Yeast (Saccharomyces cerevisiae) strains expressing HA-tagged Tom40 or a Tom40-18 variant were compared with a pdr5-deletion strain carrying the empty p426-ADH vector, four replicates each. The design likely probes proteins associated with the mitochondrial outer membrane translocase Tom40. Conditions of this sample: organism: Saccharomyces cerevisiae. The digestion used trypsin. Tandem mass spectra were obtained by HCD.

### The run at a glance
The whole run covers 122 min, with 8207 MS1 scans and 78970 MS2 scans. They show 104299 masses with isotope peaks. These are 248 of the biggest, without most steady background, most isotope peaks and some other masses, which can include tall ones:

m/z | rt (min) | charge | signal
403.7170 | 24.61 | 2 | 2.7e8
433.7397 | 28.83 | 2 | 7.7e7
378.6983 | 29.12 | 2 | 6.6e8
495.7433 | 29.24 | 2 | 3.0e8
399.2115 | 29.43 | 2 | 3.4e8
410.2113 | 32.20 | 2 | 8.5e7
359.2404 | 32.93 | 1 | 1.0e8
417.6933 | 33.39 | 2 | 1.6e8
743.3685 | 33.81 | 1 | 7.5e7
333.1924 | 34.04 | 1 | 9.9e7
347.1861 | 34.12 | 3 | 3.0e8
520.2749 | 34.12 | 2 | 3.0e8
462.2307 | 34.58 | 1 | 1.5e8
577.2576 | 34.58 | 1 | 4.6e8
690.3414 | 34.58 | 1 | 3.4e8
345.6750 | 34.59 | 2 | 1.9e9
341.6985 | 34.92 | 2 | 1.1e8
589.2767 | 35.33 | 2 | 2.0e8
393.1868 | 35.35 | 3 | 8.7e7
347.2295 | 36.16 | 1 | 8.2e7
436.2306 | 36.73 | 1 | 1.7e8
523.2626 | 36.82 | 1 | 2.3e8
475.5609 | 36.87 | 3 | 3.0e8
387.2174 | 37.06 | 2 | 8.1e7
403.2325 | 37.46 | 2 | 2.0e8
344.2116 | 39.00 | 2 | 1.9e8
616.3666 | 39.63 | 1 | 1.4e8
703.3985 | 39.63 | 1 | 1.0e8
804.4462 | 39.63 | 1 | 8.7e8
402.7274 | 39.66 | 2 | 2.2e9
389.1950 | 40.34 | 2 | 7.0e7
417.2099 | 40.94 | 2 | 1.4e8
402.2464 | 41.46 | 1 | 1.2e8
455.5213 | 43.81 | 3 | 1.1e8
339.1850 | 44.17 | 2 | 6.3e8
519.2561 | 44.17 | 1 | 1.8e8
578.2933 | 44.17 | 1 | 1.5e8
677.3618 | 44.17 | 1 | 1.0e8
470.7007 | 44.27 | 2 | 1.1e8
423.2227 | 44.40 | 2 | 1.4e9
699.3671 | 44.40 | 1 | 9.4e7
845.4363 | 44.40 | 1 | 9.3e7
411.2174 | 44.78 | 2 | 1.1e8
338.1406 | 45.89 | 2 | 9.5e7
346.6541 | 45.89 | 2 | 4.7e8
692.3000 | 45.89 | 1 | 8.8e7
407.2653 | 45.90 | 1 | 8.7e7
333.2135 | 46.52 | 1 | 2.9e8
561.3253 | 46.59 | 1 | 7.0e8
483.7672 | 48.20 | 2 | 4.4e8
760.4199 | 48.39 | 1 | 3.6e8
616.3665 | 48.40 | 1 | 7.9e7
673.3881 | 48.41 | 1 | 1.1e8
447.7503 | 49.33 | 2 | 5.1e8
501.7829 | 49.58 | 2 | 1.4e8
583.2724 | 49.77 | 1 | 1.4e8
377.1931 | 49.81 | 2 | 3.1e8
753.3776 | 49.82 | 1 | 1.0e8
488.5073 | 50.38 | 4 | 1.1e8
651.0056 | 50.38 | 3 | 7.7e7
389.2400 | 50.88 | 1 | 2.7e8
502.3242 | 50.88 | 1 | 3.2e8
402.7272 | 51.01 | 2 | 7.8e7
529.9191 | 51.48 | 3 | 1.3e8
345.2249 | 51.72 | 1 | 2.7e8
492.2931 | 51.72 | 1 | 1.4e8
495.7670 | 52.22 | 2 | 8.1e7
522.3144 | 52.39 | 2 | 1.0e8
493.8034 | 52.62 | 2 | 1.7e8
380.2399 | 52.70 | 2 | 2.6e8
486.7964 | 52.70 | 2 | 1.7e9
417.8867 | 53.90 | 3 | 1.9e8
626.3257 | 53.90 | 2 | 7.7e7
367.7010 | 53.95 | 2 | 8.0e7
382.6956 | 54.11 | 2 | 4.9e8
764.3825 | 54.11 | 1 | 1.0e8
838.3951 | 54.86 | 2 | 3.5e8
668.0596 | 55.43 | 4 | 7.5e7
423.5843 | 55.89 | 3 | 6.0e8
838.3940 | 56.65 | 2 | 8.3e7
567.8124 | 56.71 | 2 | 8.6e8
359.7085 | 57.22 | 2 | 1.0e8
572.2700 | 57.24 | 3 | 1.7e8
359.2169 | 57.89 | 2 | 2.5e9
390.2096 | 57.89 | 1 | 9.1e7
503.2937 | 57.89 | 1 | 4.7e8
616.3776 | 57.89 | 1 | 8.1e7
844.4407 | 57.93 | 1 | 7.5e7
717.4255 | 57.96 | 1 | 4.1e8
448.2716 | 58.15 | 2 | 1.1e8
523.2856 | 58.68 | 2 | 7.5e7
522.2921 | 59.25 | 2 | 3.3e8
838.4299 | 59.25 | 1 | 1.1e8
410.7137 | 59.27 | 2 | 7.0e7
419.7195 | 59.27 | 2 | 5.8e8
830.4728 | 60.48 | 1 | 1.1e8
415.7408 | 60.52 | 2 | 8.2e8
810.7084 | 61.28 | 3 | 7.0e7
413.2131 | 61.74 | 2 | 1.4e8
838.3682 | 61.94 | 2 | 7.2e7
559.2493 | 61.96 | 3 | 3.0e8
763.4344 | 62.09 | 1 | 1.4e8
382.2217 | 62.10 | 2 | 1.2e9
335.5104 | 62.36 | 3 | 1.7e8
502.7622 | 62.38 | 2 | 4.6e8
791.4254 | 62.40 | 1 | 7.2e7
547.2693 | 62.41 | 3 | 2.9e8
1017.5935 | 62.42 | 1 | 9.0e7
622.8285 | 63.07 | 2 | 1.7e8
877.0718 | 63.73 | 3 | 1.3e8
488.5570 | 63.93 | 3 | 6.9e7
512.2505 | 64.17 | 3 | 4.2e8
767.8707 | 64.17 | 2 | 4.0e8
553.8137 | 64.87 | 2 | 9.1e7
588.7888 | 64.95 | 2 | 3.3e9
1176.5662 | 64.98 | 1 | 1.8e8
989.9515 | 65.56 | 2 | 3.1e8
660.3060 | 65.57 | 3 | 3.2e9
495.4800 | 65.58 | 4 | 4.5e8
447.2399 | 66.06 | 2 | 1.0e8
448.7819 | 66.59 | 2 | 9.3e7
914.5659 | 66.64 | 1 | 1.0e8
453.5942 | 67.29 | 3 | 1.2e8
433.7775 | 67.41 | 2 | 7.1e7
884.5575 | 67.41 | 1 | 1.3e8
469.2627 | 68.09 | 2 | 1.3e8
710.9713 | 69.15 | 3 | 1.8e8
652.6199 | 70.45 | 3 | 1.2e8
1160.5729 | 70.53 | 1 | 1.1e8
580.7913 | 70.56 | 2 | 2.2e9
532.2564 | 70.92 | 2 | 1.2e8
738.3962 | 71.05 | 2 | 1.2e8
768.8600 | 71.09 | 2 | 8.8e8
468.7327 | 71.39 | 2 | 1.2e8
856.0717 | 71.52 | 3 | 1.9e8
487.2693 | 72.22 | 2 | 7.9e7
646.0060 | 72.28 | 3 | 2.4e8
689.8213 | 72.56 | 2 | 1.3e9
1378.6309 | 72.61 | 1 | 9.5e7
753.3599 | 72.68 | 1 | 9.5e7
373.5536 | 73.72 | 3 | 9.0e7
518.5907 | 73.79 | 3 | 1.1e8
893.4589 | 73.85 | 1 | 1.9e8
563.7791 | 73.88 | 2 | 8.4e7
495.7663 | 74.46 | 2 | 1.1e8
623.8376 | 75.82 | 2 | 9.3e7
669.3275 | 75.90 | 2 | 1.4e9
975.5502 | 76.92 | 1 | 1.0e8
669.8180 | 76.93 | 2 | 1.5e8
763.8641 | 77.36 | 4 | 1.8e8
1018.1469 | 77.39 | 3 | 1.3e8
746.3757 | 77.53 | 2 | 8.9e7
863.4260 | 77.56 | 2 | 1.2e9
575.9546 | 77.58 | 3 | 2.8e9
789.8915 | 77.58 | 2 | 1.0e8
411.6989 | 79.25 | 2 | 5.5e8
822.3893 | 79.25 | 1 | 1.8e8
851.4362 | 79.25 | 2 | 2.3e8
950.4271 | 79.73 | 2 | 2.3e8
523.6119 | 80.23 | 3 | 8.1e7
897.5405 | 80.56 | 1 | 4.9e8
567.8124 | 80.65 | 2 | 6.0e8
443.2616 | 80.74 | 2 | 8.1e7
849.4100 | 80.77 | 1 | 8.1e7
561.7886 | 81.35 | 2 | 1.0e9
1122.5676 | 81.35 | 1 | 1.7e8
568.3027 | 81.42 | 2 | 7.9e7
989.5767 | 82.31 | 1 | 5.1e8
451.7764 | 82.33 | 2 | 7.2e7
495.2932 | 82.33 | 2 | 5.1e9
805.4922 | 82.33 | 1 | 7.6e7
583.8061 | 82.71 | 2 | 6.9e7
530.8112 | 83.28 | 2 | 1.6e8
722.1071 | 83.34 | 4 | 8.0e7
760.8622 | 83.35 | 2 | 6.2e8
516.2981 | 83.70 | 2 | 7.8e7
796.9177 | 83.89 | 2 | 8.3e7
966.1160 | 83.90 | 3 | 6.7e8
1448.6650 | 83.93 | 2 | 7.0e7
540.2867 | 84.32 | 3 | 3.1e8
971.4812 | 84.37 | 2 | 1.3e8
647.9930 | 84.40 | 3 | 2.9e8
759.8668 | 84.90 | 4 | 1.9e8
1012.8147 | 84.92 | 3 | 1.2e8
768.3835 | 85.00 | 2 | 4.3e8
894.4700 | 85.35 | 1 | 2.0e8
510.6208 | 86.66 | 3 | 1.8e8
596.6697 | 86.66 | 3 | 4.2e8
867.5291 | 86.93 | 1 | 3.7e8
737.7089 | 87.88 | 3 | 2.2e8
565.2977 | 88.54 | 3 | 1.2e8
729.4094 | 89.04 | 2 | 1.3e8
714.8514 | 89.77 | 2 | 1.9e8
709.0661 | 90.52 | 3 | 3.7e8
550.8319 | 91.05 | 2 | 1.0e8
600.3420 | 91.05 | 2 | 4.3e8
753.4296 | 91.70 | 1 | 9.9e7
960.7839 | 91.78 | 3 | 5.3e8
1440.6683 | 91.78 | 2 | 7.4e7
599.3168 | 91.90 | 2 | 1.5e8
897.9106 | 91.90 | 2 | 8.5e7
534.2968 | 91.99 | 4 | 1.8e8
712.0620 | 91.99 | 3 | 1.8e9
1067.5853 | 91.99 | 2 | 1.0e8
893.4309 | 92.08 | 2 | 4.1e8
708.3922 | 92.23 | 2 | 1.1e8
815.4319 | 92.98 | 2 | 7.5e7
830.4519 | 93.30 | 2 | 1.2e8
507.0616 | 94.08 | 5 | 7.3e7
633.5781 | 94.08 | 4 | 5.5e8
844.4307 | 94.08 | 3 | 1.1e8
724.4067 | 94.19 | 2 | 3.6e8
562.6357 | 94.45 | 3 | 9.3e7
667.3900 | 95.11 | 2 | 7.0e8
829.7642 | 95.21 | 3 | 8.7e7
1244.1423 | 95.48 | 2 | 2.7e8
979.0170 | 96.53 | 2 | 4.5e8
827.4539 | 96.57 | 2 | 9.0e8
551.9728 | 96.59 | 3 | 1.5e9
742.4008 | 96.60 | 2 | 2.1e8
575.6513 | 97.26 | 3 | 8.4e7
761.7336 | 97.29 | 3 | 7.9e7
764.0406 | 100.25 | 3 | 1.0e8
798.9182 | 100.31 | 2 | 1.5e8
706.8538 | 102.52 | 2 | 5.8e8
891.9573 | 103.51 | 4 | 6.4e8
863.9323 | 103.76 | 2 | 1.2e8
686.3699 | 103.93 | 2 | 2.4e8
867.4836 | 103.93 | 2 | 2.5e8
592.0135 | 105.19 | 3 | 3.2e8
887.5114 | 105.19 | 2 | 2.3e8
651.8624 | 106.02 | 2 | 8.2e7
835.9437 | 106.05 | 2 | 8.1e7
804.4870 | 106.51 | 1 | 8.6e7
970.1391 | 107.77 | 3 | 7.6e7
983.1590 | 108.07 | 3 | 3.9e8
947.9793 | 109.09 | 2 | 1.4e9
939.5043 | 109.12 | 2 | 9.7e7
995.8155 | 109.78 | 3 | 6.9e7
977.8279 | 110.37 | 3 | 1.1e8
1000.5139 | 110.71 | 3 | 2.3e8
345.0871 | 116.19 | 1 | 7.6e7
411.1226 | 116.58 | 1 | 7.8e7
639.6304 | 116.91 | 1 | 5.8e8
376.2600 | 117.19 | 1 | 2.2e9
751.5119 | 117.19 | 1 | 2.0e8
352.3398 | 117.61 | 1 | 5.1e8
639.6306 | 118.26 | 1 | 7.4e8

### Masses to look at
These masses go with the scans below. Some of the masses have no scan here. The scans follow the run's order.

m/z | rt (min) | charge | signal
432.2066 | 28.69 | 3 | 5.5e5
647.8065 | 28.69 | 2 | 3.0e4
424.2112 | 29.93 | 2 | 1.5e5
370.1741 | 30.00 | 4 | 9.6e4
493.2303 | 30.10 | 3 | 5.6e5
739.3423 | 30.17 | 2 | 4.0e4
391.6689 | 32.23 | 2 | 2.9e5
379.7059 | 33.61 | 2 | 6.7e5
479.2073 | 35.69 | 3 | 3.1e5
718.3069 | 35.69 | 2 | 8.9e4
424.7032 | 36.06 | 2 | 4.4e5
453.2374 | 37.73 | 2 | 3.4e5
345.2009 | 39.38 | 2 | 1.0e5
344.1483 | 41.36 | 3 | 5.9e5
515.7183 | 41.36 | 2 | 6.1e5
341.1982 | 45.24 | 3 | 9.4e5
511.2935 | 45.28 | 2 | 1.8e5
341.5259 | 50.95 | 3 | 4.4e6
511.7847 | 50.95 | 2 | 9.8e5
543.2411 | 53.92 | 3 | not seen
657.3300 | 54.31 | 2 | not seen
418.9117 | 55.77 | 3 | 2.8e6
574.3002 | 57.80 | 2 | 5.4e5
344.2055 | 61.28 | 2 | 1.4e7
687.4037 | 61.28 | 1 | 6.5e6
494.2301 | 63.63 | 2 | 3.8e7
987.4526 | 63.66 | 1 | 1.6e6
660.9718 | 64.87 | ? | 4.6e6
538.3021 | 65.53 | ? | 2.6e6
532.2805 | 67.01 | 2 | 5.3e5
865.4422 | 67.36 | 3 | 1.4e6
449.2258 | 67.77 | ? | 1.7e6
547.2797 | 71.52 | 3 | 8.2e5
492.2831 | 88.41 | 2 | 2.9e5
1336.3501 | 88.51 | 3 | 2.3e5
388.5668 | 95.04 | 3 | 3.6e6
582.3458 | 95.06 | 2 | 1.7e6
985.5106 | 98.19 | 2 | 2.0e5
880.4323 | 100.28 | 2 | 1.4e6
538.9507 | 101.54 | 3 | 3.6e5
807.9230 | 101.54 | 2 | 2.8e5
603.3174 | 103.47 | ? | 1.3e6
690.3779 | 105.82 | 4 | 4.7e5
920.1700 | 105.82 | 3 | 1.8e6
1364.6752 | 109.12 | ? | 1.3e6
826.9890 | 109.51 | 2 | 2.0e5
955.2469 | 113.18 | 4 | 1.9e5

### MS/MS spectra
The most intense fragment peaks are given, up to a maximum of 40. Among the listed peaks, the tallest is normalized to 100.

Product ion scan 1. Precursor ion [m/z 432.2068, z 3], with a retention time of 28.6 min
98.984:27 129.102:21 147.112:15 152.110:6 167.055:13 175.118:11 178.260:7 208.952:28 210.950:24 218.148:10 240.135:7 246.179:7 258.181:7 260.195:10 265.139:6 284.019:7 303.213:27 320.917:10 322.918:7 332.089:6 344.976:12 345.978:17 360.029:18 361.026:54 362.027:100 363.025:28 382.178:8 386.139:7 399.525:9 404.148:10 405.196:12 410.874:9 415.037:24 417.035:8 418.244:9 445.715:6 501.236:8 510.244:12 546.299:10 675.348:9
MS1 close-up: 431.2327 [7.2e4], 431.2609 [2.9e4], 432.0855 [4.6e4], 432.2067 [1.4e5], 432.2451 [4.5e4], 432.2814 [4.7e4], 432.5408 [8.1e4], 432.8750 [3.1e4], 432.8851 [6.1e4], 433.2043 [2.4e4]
First choice: M(ox)KESQEQDKR, near certain
What each peak is: y2^2+ (152.110); y1 (175.118); y4-NH3^2+ (265.139); y2 (303.213); prec-CH4SO^3+ (410.874); y3 (418.244); y7^2+ (445.715); y8-H2O^2+ (501.236); y8^2+ (510.244); y4 (546.299); y5 (675.348)

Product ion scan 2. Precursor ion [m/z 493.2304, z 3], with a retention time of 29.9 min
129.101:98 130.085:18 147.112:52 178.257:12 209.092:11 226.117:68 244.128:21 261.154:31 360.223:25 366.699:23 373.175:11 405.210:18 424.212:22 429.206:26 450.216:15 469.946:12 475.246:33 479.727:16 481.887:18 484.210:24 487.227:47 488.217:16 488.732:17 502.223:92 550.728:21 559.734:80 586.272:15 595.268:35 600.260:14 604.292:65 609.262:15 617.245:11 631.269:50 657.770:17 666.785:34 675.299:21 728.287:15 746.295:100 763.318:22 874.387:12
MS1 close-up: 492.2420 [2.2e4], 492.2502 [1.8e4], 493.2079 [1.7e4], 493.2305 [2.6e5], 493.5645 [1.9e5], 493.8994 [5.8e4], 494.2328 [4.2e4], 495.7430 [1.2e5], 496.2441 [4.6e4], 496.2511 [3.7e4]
First choice: ERTDEDKEDVNK, near certain
What each peak is: y1-H2O (129.101); y1-NH3 (130.085); y1 (147.112); y2-NH3 (244.128); y2 (261.154); y3 (360.223); y6^2+ (366.699); y7^2+ (424.212); y11^3+ (450.216); y4 (475.246); y8-H2O^2+ (479.727); b4-H2O (484.210); prec-H2O^3+ (487.227); y8^2+ (488.732); b4 (502.223); b9-H2O^2+ (550.728); b9^2+ (559.734); y5-H2O (586.272); b10-H2O^2+ (600.260); y5 (604.292); b10^2+ (609.262); b5 (631.269); b11-NH3^2+ (657.770); b6-H2O (728.287); b6 (746.295); b7 (874.387)

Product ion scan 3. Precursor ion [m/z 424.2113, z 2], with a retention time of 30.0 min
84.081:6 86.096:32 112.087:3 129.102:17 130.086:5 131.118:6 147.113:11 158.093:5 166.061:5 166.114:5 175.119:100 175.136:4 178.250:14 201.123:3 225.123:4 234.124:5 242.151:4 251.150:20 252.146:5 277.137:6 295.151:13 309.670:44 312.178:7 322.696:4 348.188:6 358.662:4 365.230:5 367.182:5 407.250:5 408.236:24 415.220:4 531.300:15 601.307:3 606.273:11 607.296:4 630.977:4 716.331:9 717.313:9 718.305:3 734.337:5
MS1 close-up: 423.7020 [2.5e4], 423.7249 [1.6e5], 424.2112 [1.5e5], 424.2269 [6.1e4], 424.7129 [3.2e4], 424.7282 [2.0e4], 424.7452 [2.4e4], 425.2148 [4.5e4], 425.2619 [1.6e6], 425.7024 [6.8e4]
First choice: LQEESNK, very likely
What each peak is: imm(K-NH3) (84.081); imm(L/I) (86.096); y1-H2O (129.102); y1-NH3 (130.086); y1 (147.113); b2-NH3 (225.123); b2 (242.151); y3 (348.188); y6-H2O^2+ (358.662); y5 (606.273); y6 (734.337)

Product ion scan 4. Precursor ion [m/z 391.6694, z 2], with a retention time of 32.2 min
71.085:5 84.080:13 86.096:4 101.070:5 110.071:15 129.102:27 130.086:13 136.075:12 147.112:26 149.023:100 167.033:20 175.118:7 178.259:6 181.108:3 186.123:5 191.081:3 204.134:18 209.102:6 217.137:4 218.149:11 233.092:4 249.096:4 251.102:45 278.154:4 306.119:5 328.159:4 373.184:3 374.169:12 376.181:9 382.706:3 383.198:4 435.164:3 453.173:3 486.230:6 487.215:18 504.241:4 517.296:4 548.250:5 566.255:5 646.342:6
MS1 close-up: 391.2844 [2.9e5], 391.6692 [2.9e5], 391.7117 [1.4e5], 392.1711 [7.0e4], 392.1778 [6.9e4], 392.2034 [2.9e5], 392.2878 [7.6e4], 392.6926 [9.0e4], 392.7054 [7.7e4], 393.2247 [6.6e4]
First choice: DYQGDGK, near certain
What each peak is: imm(K-NH3) (84.080); imm(Q) (101.070); y1-H2O (129.102); y1-NH3 (130.086); imm(Y) (136.075); y1 (147.112); y2-H2O (186.123); y2 (204.134); a2 (251.102); y4 (376.181); y5-H2O (486.230); y5-NH3 (487.215); y5 (504.241)

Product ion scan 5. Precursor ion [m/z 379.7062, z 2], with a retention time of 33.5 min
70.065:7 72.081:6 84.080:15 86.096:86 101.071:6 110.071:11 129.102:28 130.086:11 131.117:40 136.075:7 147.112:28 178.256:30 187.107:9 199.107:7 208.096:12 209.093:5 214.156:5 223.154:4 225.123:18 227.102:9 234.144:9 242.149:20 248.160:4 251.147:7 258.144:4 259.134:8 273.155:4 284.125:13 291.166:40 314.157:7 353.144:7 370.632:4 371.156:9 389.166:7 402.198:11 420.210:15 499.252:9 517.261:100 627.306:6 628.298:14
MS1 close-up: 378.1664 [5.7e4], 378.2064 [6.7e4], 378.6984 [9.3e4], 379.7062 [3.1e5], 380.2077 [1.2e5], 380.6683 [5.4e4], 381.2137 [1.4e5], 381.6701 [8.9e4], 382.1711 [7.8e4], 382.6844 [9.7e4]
First choice: IQPEGSK, near certain
What each peak is: imm(P) (70.065); imm(K-NH3) (84.080); imm(L/I) (86.096); imm(Q) (101.071); y1-H2O (129.102); y1-NH3 (130.086); y1 (147.112); internal-PE-CO (199.107); internal-PE-H2O (209.093); a2 (214.156); b2-NH3 (225.123); internal-PE (227.102); y2 (234.144); b2 (242.149); y5^2+ (259.134); y3-H2O (273.155); internal-PEG (284.125); y3 (291.166); y6-H2O^2+ (314.157); internal-PEGS (371.156); y4-H2O (402.198); y4 (420.210); y5-H2O (499.252); y5 (517.261); y6-H2O (627.306); y6-NH3 (628.298)

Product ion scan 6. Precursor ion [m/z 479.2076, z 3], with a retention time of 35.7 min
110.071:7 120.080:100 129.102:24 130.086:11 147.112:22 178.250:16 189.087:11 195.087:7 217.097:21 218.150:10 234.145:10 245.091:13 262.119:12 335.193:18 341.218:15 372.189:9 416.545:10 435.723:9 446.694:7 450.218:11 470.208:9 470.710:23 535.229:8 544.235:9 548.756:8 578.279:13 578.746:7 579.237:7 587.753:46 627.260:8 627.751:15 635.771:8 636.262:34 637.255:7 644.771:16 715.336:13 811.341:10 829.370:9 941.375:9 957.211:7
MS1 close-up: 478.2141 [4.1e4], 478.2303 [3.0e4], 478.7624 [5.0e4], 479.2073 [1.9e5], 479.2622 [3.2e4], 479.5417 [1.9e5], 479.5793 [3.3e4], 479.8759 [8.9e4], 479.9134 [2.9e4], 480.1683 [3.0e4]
First choice: FNSEENHQDTSK, near certain
What each peak is: imm(H) (110.071); imm(F) (120.080); y1-H2O (129.102); y1-NH3 (130.086); y1 (147.112); internal-TS (189.087); y4-NH3^2+ (217.097); y2 (234.145); b2-NH3 (245.091); b2 (262.119); y3 (335.193); y4 (450.218); y8-H2O^2+ (470.710); y9-H2O^2+ (535.229); y9^2+ (544.235); y5 (578.279); y10-H2O^2+ (578.746); y10-NH3^2+ (579.237); y10^2+ (587.753); y11-H2O^2+ (635.771); y11^2+ (644.771); y6 (715.336); y7 (829.370)

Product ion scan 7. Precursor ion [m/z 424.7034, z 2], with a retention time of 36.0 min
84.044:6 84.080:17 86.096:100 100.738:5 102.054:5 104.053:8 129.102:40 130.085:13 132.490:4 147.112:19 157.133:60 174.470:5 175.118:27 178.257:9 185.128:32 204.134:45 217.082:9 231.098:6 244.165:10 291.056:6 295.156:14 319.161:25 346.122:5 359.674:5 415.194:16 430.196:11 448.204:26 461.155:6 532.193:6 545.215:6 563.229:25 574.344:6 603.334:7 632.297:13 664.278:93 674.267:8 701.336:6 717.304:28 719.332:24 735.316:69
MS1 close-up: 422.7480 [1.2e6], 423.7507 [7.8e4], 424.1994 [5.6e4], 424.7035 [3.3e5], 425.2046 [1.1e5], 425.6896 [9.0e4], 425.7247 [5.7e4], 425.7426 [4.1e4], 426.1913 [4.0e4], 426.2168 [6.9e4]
First choice: IATDEN(deam)GK, near certain
What each peak is: imm(E-H2O) (84.044); imm(K-NH3) (84.080); imm(L/I) (86.096); imm(E) (102.054); y1-H2O (129.102); y1-NH3 (130.085); y1 (147.112); a2 (157.133); b2 (185.128); y2 (204.134); internal-TD (217.082); y3 (319.161); internal-TDE (346.122); y4-H2O (430.196); y4 (448.204); y5-H2O (545.215); y5 (563.229); y6 (664.278); y7-H2O (717.304); y7 (735.316)

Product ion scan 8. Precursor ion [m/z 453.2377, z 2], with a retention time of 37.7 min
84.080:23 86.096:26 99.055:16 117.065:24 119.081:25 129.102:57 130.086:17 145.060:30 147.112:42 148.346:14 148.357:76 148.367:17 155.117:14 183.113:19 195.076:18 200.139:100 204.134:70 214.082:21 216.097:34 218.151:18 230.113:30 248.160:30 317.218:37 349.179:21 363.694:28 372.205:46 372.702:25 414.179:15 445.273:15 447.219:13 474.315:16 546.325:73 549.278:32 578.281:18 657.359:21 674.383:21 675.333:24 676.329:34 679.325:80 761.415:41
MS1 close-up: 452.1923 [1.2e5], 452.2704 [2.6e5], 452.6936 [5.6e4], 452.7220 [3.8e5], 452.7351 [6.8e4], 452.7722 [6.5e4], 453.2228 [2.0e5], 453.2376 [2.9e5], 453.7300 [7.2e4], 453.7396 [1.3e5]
First choice: GSSQTQLGK, near certain
What each peak is: imm(K-NH3) (84.080); imm(L/I) (86.096); a2 (117.065); y1-H2O (129.102); y1-NH3 (130.086); b2 (145.060); y1 (147.112); y2 (204.134); b3-H2O (214.082); y3 (317.218); y7-H2O^2+ (372.205); y7-NH3^2+ (372.702); y4 (445.273); y5 (546.325); y6-NH3 (657.359); y6 (674.383); y7 (761.415)

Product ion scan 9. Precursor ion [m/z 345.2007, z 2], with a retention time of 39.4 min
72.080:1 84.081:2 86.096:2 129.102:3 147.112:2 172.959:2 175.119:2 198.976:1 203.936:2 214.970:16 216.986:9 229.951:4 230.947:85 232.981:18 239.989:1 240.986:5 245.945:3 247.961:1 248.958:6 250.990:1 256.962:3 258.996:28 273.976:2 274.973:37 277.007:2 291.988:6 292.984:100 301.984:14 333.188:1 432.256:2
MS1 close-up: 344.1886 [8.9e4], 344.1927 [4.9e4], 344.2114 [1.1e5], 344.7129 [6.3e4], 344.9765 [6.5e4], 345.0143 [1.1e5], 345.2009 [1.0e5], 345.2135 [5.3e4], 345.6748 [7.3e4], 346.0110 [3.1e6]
First choice: GTVVTGR, toss-up
What each peak is: imm(V) (72.080); y1 (175.119); y3 (333.188); y4 (432.256)

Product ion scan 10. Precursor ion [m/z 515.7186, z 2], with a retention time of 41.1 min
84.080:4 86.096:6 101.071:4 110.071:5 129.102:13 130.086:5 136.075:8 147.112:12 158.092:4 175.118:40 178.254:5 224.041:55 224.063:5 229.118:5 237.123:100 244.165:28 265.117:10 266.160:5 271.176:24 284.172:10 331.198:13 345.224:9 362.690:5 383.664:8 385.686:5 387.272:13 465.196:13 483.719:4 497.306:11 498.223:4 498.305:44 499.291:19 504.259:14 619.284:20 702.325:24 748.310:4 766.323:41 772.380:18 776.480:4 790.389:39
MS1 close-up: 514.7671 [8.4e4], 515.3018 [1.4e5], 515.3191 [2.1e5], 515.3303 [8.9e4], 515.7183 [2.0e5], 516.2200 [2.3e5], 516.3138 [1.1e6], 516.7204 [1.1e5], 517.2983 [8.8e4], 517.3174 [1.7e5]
First choice: TYM(ox)DGYHK, near certain
What each peak is: imm(K-NH3) (84.080); imm(H) (110.071); y1-H2O (129.102); y1-NH3 (130.086); imm(Y) (136.075); y1 (147.112); a2 (237.123); b2 (265.117); y2-H2O (266.160); y2 (284.172); y6^2+ (383.664); y7^2+ (465.196); prec-CH4SO^2+ (483.719); y4 (504.259); y5 (619.284); y6-CH4SO (702.325); y6-H2O (748.310); y6 (766.323)

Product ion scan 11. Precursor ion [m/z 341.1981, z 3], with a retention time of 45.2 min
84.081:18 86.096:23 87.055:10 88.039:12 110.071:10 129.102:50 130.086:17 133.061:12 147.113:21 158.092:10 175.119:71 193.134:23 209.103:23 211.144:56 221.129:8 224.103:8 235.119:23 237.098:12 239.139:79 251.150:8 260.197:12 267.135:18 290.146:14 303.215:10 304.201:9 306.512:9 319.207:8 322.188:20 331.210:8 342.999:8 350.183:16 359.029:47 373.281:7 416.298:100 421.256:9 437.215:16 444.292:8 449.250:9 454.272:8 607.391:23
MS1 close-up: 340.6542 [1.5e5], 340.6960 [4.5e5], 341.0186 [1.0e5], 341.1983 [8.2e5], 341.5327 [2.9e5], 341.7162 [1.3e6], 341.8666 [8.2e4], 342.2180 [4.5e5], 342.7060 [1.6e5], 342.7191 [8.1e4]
First choice: NGDKPHLLK, near certain
What each peak is: imm(K-NH3) (84.081); imm(L/I) (86.096); a1 (87.055); imm(D) (88.039); imm(H) (110.071); y1-H2O (129.102); y1-NH3 (130.086); y1 (147.113); y2 (260.197); y5^2+ (304.201); y3 (373.281); y8^2+ (454.272); y5 (607.391)

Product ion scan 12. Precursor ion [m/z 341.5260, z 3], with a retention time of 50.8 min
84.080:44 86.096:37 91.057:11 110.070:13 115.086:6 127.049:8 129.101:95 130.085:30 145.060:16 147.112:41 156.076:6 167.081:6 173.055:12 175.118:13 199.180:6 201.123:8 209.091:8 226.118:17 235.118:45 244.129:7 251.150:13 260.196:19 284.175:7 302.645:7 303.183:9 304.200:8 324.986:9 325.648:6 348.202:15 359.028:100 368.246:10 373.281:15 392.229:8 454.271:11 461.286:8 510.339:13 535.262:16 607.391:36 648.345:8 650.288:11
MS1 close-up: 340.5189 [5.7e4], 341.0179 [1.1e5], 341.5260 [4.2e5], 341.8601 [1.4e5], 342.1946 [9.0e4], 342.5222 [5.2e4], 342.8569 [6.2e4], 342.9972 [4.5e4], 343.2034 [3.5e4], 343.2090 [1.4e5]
Relative to scan 11, this peptide measures about 0.98 Da heavier. Recurring here: that scan's y1, y2, y3, y5, y5^2+ and y8^2+.
First choice: N(deam)GDKPHLLK, near certain
What each peak is: imm(K-NH3) (84.080); imm(L/I) (86.096); imm(H) (110.070); y1-H2O (129.101); y1-NH3 (130.085); a2 (145.060); y1 (147.112); b2 (173.055); y2 (260.196); y7^3+ (284.175); y8^3+ (303.183); y5^2+ (304.200); b6^2+ (325.648); internal-PHL (348.202); y6^2+ (368.246); y3 (373.281); y8^2+ (454.271); internal-PHLL (461.286); y4 (510.339); y5 (607.391); b6 (650.288)

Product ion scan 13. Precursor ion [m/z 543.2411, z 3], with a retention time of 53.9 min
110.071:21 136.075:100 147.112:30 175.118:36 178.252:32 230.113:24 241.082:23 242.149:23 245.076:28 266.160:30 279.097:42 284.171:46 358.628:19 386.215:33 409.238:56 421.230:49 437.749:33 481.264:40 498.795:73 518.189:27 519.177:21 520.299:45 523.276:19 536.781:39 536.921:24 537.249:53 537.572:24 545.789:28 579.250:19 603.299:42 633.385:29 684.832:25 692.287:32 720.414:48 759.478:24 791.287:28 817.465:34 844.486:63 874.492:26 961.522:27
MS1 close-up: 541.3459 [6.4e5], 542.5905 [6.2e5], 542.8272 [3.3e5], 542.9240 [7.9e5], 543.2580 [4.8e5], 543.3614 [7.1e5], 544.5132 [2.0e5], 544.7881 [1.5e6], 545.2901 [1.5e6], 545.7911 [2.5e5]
First choice: none found

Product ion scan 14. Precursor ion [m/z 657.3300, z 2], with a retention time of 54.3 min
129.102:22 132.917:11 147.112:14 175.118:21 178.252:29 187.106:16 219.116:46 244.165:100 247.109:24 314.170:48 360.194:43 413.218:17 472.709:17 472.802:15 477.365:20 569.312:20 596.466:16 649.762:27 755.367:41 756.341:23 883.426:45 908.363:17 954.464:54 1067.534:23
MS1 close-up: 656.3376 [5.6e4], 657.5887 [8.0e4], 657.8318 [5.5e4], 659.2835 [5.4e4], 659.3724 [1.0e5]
First choice: M(ox)VLAGAGAVDHEK, near certain
What each peak is: y1-H2O (129.102); y1 (147.112); a2 (219.116); b2 (247.109); b3 (360.194); y3 (413.218); y7 (755.367); y9 (883.426); y10 (954.464); y11 (1067.534)

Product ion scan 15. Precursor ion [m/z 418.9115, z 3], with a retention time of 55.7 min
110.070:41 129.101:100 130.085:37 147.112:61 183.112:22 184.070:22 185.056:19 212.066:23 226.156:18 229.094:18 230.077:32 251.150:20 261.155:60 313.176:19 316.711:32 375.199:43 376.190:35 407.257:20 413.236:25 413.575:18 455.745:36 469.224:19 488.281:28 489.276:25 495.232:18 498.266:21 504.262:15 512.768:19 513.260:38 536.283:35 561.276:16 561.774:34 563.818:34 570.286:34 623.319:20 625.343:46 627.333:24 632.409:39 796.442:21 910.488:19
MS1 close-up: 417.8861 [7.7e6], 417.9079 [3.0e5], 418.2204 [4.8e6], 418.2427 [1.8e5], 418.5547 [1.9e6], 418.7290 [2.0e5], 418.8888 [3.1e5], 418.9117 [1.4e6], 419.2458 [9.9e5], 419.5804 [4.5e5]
First choice: KLEDHPKFLK, near certain
What each peak is: imm(H) (110.070); y1-H2O (129.101); y1-NH3 (130.085); y1 (147.112); y5^2+ (316.711); y3 (407.257); prec-NH3^3+ (413.236); b4-NH3 (469.224); b8^2+ (498.266); y9^2+ (563.818); b5 (623.319); y5 (632.409)

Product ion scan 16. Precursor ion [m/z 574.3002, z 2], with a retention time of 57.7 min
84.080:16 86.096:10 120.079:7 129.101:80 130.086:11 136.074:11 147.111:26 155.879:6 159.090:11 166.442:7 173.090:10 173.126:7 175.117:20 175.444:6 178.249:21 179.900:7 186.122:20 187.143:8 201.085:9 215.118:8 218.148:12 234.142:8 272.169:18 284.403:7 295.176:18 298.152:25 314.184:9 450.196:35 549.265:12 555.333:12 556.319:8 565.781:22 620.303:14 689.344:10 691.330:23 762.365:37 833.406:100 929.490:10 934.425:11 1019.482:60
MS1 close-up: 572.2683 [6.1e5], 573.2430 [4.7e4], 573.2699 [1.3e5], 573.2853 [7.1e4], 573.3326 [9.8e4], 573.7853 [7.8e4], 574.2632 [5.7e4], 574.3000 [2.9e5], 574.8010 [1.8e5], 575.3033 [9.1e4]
First choice: KWAAAAVC[+71.0371]EK, very likely
What each peak is: imm(K-NH3) (84.080); y1-H2O (129.101); y1-NH3 (130.086); y1 (147.111); imm(W) (159.090); b2-NH3 (298.152); y3 (450.196); y4 (549.265); prec-NH3^2+ (565.781); y5 (620.303); y6 (691.330); y7 (762.365); y8 (833.406); y9 (1019.482)

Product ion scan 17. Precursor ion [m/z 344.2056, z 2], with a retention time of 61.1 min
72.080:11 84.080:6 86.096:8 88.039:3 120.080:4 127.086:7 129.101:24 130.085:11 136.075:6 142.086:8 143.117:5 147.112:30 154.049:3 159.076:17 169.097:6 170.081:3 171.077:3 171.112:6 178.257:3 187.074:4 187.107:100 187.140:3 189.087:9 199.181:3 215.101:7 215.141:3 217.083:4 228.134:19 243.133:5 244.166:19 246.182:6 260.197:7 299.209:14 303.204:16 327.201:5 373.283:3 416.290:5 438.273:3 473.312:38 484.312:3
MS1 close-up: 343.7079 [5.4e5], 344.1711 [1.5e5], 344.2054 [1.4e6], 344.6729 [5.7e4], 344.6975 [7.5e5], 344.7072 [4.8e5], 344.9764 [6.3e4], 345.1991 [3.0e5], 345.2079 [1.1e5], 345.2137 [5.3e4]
First choice: DVGLGVK, near certain
What each peak is: imm(V) (72.080); imm(K-NH3) (84.080); imm(L/I) (86.096); a1 (88.039); y1-H2O (129.101); y1-NH3 (130.085); internal-GL-CO (143.117); y1 (147.112); internal-GL (171.112); a2 (187.107); b2 (215.101); internal-GLG (228.134); y2 (246.182); y3 (303.204); y4 (416.290); y5 (473.312)

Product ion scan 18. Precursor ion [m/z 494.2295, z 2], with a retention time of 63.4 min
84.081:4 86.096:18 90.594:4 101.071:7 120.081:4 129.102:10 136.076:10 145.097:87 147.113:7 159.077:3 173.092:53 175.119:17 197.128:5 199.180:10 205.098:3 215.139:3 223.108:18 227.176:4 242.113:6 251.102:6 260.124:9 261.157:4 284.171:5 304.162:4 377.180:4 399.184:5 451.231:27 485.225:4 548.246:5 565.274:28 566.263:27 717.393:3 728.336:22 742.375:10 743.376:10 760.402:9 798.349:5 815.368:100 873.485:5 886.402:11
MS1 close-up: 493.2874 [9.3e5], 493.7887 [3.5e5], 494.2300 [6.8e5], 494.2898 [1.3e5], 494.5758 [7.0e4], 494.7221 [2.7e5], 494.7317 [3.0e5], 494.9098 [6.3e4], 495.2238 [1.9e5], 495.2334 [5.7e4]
First choice: TASYNFER, near certain
What each peak is: imm(F) (120.081); imm(Y) (136.076); a2 (145.097); internal-AS (159.077); b2 (173.092); y1 (175.119); internal-SY-CO (223.108); b3-H2O (242.113); internal-SY (251.102); b3 (260.124); y2 (304.162); y6-H2O^2+ (399.184); y3 (451.231); prec-H2O^2+ (485.225); y4-NH3 (548.246); y4 (565.274); y5 (728.336); y6-NH3 (798.349); y6 (815.368); y7 (886.402)

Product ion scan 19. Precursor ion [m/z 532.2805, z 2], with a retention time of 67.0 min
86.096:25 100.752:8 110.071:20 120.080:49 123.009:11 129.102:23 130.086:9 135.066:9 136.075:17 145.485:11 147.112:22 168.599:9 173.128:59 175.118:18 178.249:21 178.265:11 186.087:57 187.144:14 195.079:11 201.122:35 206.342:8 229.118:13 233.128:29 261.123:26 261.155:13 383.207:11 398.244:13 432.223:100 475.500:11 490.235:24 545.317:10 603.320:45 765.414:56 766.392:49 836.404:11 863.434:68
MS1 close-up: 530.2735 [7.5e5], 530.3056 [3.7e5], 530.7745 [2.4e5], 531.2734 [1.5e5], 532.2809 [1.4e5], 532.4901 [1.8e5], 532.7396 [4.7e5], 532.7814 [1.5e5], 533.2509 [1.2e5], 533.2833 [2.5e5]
First choice: TVPYLNSNR, near certain
What each peak is: imm(L/I) (86.096); imm(Y) (136.075); a2 (173.128); y1 (175.118); b2 (201.122); internal-PY-CO (233.128); internal-PY (261.123); y7^2+ (432.223); y4 (490.235); y5 (603.320); y7 (863.434)

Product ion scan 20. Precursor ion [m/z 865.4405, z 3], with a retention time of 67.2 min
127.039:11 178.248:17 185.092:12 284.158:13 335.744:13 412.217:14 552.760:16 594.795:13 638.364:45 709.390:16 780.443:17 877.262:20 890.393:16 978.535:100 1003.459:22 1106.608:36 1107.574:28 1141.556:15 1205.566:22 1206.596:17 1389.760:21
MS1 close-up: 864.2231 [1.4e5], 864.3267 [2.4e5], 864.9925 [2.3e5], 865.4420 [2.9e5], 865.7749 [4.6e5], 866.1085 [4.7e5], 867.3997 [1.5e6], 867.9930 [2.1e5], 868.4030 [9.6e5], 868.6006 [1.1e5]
First choice: RM(ox)PM(ox)PTSGITTPSVQPTAAPATPPR, very likely
What each peak is: internal-PS (185.092); internal-PSVQ (412.217); b10^2+ (552.760); y6 (638.364); y7 (709.390); y8 (780.443); b8 (890.393); y10 (978.535); b9 (1003.459); y11 (1106.608); b11 (1205.566); y14 (1389.760)

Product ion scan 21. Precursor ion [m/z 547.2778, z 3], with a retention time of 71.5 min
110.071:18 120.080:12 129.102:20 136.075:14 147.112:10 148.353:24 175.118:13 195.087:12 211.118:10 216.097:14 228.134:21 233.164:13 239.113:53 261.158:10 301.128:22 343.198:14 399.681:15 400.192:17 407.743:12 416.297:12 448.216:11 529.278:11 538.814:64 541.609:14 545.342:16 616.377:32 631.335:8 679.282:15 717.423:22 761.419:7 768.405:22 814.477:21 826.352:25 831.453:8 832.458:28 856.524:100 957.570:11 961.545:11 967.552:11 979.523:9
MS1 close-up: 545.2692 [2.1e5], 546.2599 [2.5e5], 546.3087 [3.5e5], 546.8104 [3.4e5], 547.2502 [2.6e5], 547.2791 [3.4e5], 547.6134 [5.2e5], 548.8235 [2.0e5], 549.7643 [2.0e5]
First choice: TNYHYFPTAELKR, near certain
What each peak is: imm(H) (110.071); imm(F) (120.080); imm(Y) (136.075); y1 (175.118); b2 (216.097); y7^2+ (407.743); y3 (416.297); prec-NH3^3+ (541.609); y4 (545.342); y5 (616.377); y10^2+ (631.335); b5 (679.282); y6 (717.423); y7 (814.477); b6 (826.352); y8 (961.545)

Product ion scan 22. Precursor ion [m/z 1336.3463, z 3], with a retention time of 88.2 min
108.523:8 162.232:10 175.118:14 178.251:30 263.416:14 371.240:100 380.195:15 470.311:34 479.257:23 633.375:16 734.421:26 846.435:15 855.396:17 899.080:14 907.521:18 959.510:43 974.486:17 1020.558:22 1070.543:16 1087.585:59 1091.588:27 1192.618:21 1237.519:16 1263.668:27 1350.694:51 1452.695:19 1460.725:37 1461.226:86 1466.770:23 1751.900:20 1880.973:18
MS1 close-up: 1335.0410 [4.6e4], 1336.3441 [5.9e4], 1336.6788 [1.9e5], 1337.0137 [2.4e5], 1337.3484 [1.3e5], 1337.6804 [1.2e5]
First choice: IPVAQTSYVQPPNAPSYQSVQGGSSISATANTATYVPVR, very likely
What each peak is: y1 (175.118); y3 (371.240); internal-PPNA (380.195); y4 (470.311); y5 (633.375); y6 (734.421); b9 (959.510); y9 (1020.558); b10-NH3 (1070.543); b10 (1087.585); y10 (1091.588); y11 (1192.618); y12 (1263.668); y13 (1350.694); y29^2+ (1460.725); y29^2+ isotope (1461.226); b14 (1466.770); y18 (1751.900)

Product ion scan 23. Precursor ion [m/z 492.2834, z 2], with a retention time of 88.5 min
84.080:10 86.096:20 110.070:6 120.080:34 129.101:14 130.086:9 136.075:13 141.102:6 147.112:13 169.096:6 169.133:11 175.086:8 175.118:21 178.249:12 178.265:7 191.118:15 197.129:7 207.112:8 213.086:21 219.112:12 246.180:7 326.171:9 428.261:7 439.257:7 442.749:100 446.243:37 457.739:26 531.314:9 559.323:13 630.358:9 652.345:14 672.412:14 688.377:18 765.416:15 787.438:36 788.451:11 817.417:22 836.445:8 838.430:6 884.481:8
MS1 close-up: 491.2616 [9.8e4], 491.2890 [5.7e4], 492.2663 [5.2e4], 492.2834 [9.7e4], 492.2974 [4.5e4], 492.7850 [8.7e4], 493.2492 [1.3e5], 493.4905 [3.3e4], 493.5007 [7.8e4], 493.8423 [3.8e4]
First choice: VPDLLPMAK, near certain
What each peak is: imm(K-NH3) (84.080); imm(L/I) (86.096); y1-H2O (129.101); y1-NH3 (130.086); y1 (147.112); a2 (169.133); b2 (197.129); internal-PD (213.086); internal-PDL (326.171); internal-PDLL (439.257); y8^2+ (442.749); y4 (446.243); y5 (559.323); y6 (672.412); y7 (787.438)

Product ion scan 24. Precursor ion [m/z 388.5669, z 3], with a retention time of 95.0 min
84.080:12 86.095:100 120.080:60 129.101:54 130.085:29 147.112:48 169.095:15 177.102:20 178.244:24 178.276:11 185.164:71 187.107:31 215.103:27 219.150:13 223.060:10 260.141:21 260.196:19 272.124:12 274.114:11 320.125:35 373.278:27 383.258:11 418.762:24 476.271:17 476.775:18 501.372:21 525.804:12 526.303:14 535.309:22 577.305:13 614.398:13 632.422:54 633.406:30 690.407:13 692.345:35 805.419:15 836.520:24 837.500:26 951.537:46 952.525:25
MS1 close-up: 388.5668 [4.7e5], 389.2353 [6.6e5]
First choice: IVDGFMKLLK, near certain
What each peak is: imm(K-NH3) (84.080); imm(L/I) (86.095); imm(F) (120.080); y1-H2O (129.101); y1-NH3 (130.085); y1 (147.112); a2 (185.164); internal-VD-CO (187.107); internal-VD (215.103); internal-MK (260.141); y2 (260.196); internal-VDG (272.124); internal-DGF (320.125); y3 (373.278); y7^2+ (418.762); y8^2+ (476.271); y8^2+ isotope (476.775); y4 (501.372); y9^2+ (525.804); y9^2+ isotope (526.303); y5 (632.422); y7 (836.520); y8 (951.537)

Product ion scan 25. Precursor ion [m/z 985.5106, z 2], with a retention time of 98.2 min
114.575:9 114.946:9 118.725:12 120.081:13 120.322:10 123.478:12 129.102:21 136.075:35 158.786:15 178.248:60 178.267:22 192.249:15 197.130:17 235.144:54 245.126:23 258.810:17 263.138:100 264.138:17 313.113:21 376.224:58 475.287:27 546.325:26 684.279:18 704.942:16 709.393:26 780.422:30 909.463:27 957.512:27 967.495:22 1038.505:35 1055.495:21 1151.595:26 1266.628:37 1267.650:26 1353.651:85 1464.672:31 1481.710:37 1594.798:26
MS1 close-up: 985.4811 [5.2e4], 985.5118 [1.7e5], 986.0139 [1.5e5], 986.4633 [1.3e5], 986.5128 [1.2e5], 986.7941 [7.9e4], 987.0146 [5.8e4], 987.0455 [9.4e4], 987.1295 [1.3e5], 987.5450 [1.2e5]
First choice: YVILQSDLEEAYATQVK, near certain
What each peak is: y1-H2O (129.102); imm(Y) (136.075); a2 (235.144); b2-H2O (245.126); b2 (263.138); b3 (376.224); y4 (475.287); y5 (546.325); y6 (709.393); y7 (780.422); y8 (909.463); y9 (1038.505); y10 (1151.595); y11 (1266.628); y12 (1353.651); y13-NH3 (1464.672); y13 (1481.710); y14 (1594.798)

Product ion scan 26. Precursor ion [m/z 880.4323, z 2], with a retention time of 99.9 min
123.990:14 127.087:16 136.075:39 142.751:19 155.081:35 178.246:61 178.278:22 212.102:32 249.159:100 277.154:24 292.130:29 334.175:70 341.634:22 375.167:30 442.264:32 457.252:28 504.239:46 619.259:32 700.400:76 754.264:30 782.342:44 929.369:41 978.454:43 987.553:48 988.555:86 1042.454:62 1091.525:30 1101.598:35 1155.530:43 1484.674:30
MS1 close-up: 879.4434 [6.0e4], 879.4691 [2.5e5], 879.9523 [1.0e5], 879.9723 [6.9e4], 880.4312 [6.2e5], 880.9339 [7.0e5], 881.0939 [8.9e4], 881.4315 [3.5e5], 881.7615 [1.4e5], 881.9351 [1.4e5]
First choice: LYGASLLLM(ox)YDGDANK, near certain
What each peak is: imm(Y) (136.075); a2 (249.159); b2 (277.154); internal-YGA (292.130); b3 (334.175); y5 (504.239); y6 (619.259); b7-H2O (700.400); y7 (782.342); y8 (929.369); y9-CH4SO (978.454); y9 (1042.454); y10 (1155.530)

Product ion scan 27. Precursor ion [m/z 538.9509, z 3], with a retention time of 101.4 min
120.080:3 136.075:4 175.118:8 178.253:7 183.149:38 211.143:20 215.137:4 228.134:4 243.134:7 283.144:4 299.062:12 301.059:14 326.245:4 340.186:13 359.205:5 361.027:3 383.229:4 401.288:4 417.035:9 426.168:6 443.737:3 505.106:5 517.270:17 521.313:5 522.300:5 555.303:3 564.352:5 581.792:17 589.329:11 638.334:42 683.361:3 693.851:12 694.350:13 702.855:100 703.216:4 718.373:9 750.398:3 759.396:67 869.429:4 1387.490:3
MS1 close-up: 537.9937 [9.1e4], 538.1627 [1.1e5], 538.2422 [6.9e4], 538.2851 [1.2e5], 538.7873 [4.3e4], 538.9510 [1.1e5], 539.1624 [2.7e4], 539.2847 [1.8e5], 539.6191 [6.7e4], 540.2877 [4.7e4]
First choice: PLEIEFWQGRPSR, near certain
What each peak is: imm(F) (120.080); y1 (175.118); a2 (183.149); b2 (211.143); internal-LE-CO (215.137); internal-LE (243.134); b3 (340.186); y3 (359.205); y7^2+ (443.737); y8^2+ (517.270); y5-NH3 (555.303); y9^2+ (581.792); y10^2+ (638.334); y6-NH3 (683.361); y11-H2O^2+ (693.851); y11-H2O^2+ isotope (694.350); y11^2+ (702.855); y12-H2O^2+ (750.398); y12^2+ (759.396)

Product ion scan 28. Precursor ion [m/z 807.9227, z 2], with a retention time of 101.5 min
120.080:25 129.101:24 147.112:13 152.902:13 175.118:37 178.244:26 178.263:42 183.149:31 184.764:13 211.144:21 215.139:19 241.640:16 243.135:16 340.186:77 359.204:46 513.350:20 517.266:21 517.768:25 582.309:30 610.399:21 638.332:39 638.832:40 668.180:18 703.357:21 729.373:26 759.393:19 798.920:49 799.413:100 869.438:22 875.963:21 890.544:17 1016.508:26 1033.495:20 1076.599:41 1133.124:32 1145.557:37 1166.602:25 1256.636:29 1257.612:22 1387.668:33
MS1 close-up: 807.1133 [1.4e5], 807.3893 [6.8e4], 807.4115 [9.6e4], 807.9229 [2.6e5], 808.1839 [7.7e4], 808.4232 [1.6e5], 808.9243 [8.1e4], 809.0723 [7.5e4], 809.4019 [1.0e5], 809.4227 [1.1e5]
Same neutral mass as scan 27, at another charge and at about the same time. Shared peaks include scan 27's b2, b3, y1, y3, y8^2+, y10^2+ and y12^2+.
First choice: PLEIEFWQGRPSR, near certain
What each peak is: imm(F) (120.080); y1 (175.118); a2 (183.149); b2 (211.144); internal-LE-CO (215.139); internal-LE (243.135); b3 (340.186); y3 (359.204); y8^2+ (517.266); y8^2+ isotope (517.768); b5 (582.309); y10^2+ (638.332); y10^2+ isotope (638.832); b6 (729.373); y12^2+ (759.393); prec-H2O^2+ (798.920); prec-NH3^2+ (799.413); y7-NH3 (869.438); y8-NH3 (1016.508); y9-NH3 (1145.557); b10 (1256.636); y11-NH3 (1387.668)

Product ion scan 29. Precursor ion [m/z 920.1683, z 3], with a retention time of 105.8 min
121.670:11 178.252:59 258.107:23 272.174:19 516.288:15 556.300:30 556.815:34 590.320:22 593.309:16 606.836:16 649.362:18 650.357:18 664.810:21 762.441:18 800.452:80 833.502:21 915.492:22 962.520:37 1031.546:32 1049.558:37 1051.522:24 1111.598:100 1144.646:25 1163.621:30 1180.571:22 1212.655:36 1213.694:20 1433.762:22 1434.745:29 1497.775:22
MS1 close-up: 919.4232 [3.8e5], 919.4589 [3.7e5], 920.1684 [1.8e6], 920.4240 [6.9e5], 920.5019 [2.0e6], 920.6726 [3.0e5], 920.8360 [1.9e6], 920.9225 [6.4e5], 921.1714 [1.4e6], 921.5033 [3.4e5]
First choice: IALVHDIAESLVGDITPVDPIGKEEK, very likely
What each peak is: b10-H2O^2+ (516.288); y10^2+ (556.300); y5 (590.320); y11^2+ (606.836); b6 (649.362); b7 (762.441); y7 (800.452); b8 (833.502); y8 (915.492); b9 (962.520); b10-H2O (1031.546); b10 (1049.558); y10 (1111.598); b11-H2O (1144.646); y11 (1212.655); b14 (1433.762); y14 (1497.775)

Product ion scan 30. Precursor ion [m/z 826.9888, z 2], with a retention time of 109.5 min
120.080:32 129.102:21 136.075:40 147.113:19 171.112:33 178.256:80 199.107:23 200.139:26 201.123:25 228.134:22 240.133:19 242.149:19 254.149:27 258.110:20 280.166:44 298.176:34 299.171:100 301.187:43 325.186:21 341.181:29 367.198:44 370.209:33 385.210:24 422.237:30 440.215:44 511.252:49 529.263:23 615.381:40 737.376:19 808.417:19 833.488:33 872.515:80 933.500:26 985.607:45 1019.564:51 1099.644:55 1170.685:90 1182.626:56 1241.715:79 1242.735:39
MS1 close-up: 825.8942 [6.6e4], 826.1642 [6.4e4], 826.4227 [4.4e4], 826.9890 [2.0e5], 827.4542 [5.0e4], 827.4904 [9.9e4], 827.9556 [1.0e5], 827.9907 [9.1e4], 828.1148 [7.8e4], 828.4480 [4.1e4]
First choice: IANLAANLGSILQNLK, near certain
What each peak is: y1-H2O (129.102); y1 (147.113); b3 (299.171); internal-ANLA (370.209); y5 (615.381); y8 (872.515); y9 (985.607); y10 (1099.644); y11 (1170.685); y12 (1241.715)

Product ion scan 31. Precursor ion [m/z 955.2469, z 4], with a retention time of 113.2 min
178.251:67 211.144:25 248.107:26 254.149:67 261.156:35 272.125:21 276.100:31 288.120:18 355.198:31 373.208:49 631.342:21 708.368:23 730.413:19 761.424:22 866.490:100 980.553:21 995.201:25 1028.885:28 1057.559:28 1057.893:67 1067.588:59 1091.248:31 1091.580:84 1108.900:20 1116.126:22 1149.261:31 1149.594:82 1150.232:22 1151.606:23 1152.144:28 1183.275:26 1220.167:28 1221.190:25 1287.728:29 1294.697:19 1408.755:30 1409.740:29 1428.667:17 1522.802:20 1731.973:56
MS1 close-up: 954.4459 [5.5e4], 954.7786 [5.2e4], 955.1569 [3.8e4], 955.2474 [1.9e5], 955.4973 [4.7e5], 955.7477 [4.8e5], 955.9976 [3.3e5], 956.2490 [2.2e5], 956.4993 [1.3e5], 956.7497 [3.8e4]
First choice: ASLTC[+71.0371]TSTTEAEIHAVSEAIPLLNNLSHLVQELNK, very likely
What each peak is: internal-IP (211.144); internal-TC[+71.0371]-CO (248.107); b3-H2O (254.149); y2 (261.156); internal-TC[+71.0371] (276.100); internal-SEA (288.120); b4-H2O (355.198); b4 (373.208); y5 (631.342); y6 (730.413); y13^2+ (761.424); y15^2+ (866.490); y8 (980.553); y29^3+ (1057.559); y29^3+ isotope (1057.893); y9 (1067.588); y30^3+ (1091.248); y30^3+ isotope (1091.580); y20^2+ (1116.126); y31^3+ (1149.261); y31^3+ isotope (1149.594); y22^2+ (1220.167); y11 (1294.697); y12 (1408.755); y15 (1731.973)

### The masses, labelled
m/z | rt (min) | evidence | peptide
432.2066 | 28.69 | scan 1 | M(ox)KESQEQDKR
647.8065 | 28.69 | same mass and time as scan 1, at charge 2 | M(ox)KESQEQDKR
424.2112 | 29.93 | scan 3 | LQEESNK
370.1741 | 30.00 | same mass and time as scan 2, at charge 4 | ERTDEDKEDVNK
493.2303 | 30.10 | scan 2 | ERTDEDKEDVNK
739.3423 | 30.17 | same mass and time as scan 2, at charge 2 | ERTDEDKEDVNK
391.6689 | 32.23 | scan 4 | DYQGDGK
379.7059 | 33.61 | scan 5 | IQPEGSK
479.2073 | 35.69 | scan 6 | FNSEENHQDTSK
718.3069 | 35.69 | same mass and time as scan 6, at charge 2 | FNSEENHQDTSK
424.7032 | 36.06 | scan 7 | IATDEN(deam)GK
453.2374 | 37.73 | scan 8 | GSSQTQLGK
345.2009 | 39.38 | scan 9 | GTVVTGR (only a guess)
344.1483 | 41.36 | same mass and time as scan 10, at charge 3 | TYM(ox)DGYHK
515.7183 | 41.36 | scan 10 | TYM(ox)DGYHK
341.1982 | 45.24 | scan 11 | NGDKPHLLK
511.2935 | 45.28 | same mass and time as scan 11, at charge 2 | NGDKPHLLK
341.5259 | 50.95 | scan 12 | N(deam)GDKPHLLK
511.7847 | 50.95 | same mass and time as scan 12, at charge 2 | N(deam)GDKPHLLK
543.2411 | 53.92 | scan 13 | no label
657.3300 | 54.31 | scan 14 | M(ox)VLAGAGAVDHEK
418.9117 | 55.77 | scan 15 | KLEDHPKFLK
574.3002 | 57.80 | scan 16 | KWAAAAVC[+71.0371]EK
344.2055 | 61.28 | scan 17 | DVGLGVK
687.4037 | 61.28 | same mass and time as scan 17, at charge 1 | DVGLGVK
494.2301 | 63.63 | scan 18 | TASYNFER
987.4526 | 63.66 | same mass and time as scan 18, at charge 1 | TASYNFER
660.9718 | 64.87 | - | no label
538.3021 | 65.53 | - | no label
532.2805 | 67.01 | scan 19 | TVPYLNSNR
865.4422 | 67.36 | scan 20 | RM(ox)PM(ox)PTSGITTPSVQPTAAPATPPR
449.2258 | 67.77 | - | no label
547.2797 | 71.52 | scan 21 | TNYHYFPTAELKR
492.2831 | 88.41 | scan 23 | VPDLLPMAK
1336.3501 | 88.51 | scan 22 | IPVAQTSYVQPPNAPSYQSVQGGSSISATANTATYVPVR
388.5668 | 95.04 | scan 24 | IVDGFMKLLK
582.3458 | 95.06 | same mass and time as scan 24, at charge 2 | IVDGFMKLLK
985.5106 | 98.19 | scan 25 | YVILQSDLEEAYATQVK
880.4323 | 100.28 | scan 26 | LYGASLLLM(ox)YDGDANK
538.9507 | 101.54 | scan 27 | PLEIEFWQGRPSR
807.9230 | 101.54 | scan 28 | PLEIEFWQGRPSR
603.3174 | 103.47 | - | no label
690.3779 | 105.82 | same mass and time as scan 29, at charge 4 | IALVHDIAESLVGDITPVDPIGKEEK
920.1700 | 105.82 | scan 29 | IALVHDIAESLVGDITPVDPIGKEEK
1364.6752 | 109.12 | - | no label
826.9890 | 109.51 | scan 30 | IANLAANLGSILQNLK
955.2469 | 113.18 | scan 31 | ASLTC[+71.0371]TSTTEAEIHAVSEAIPLLNNLSHLVQELNK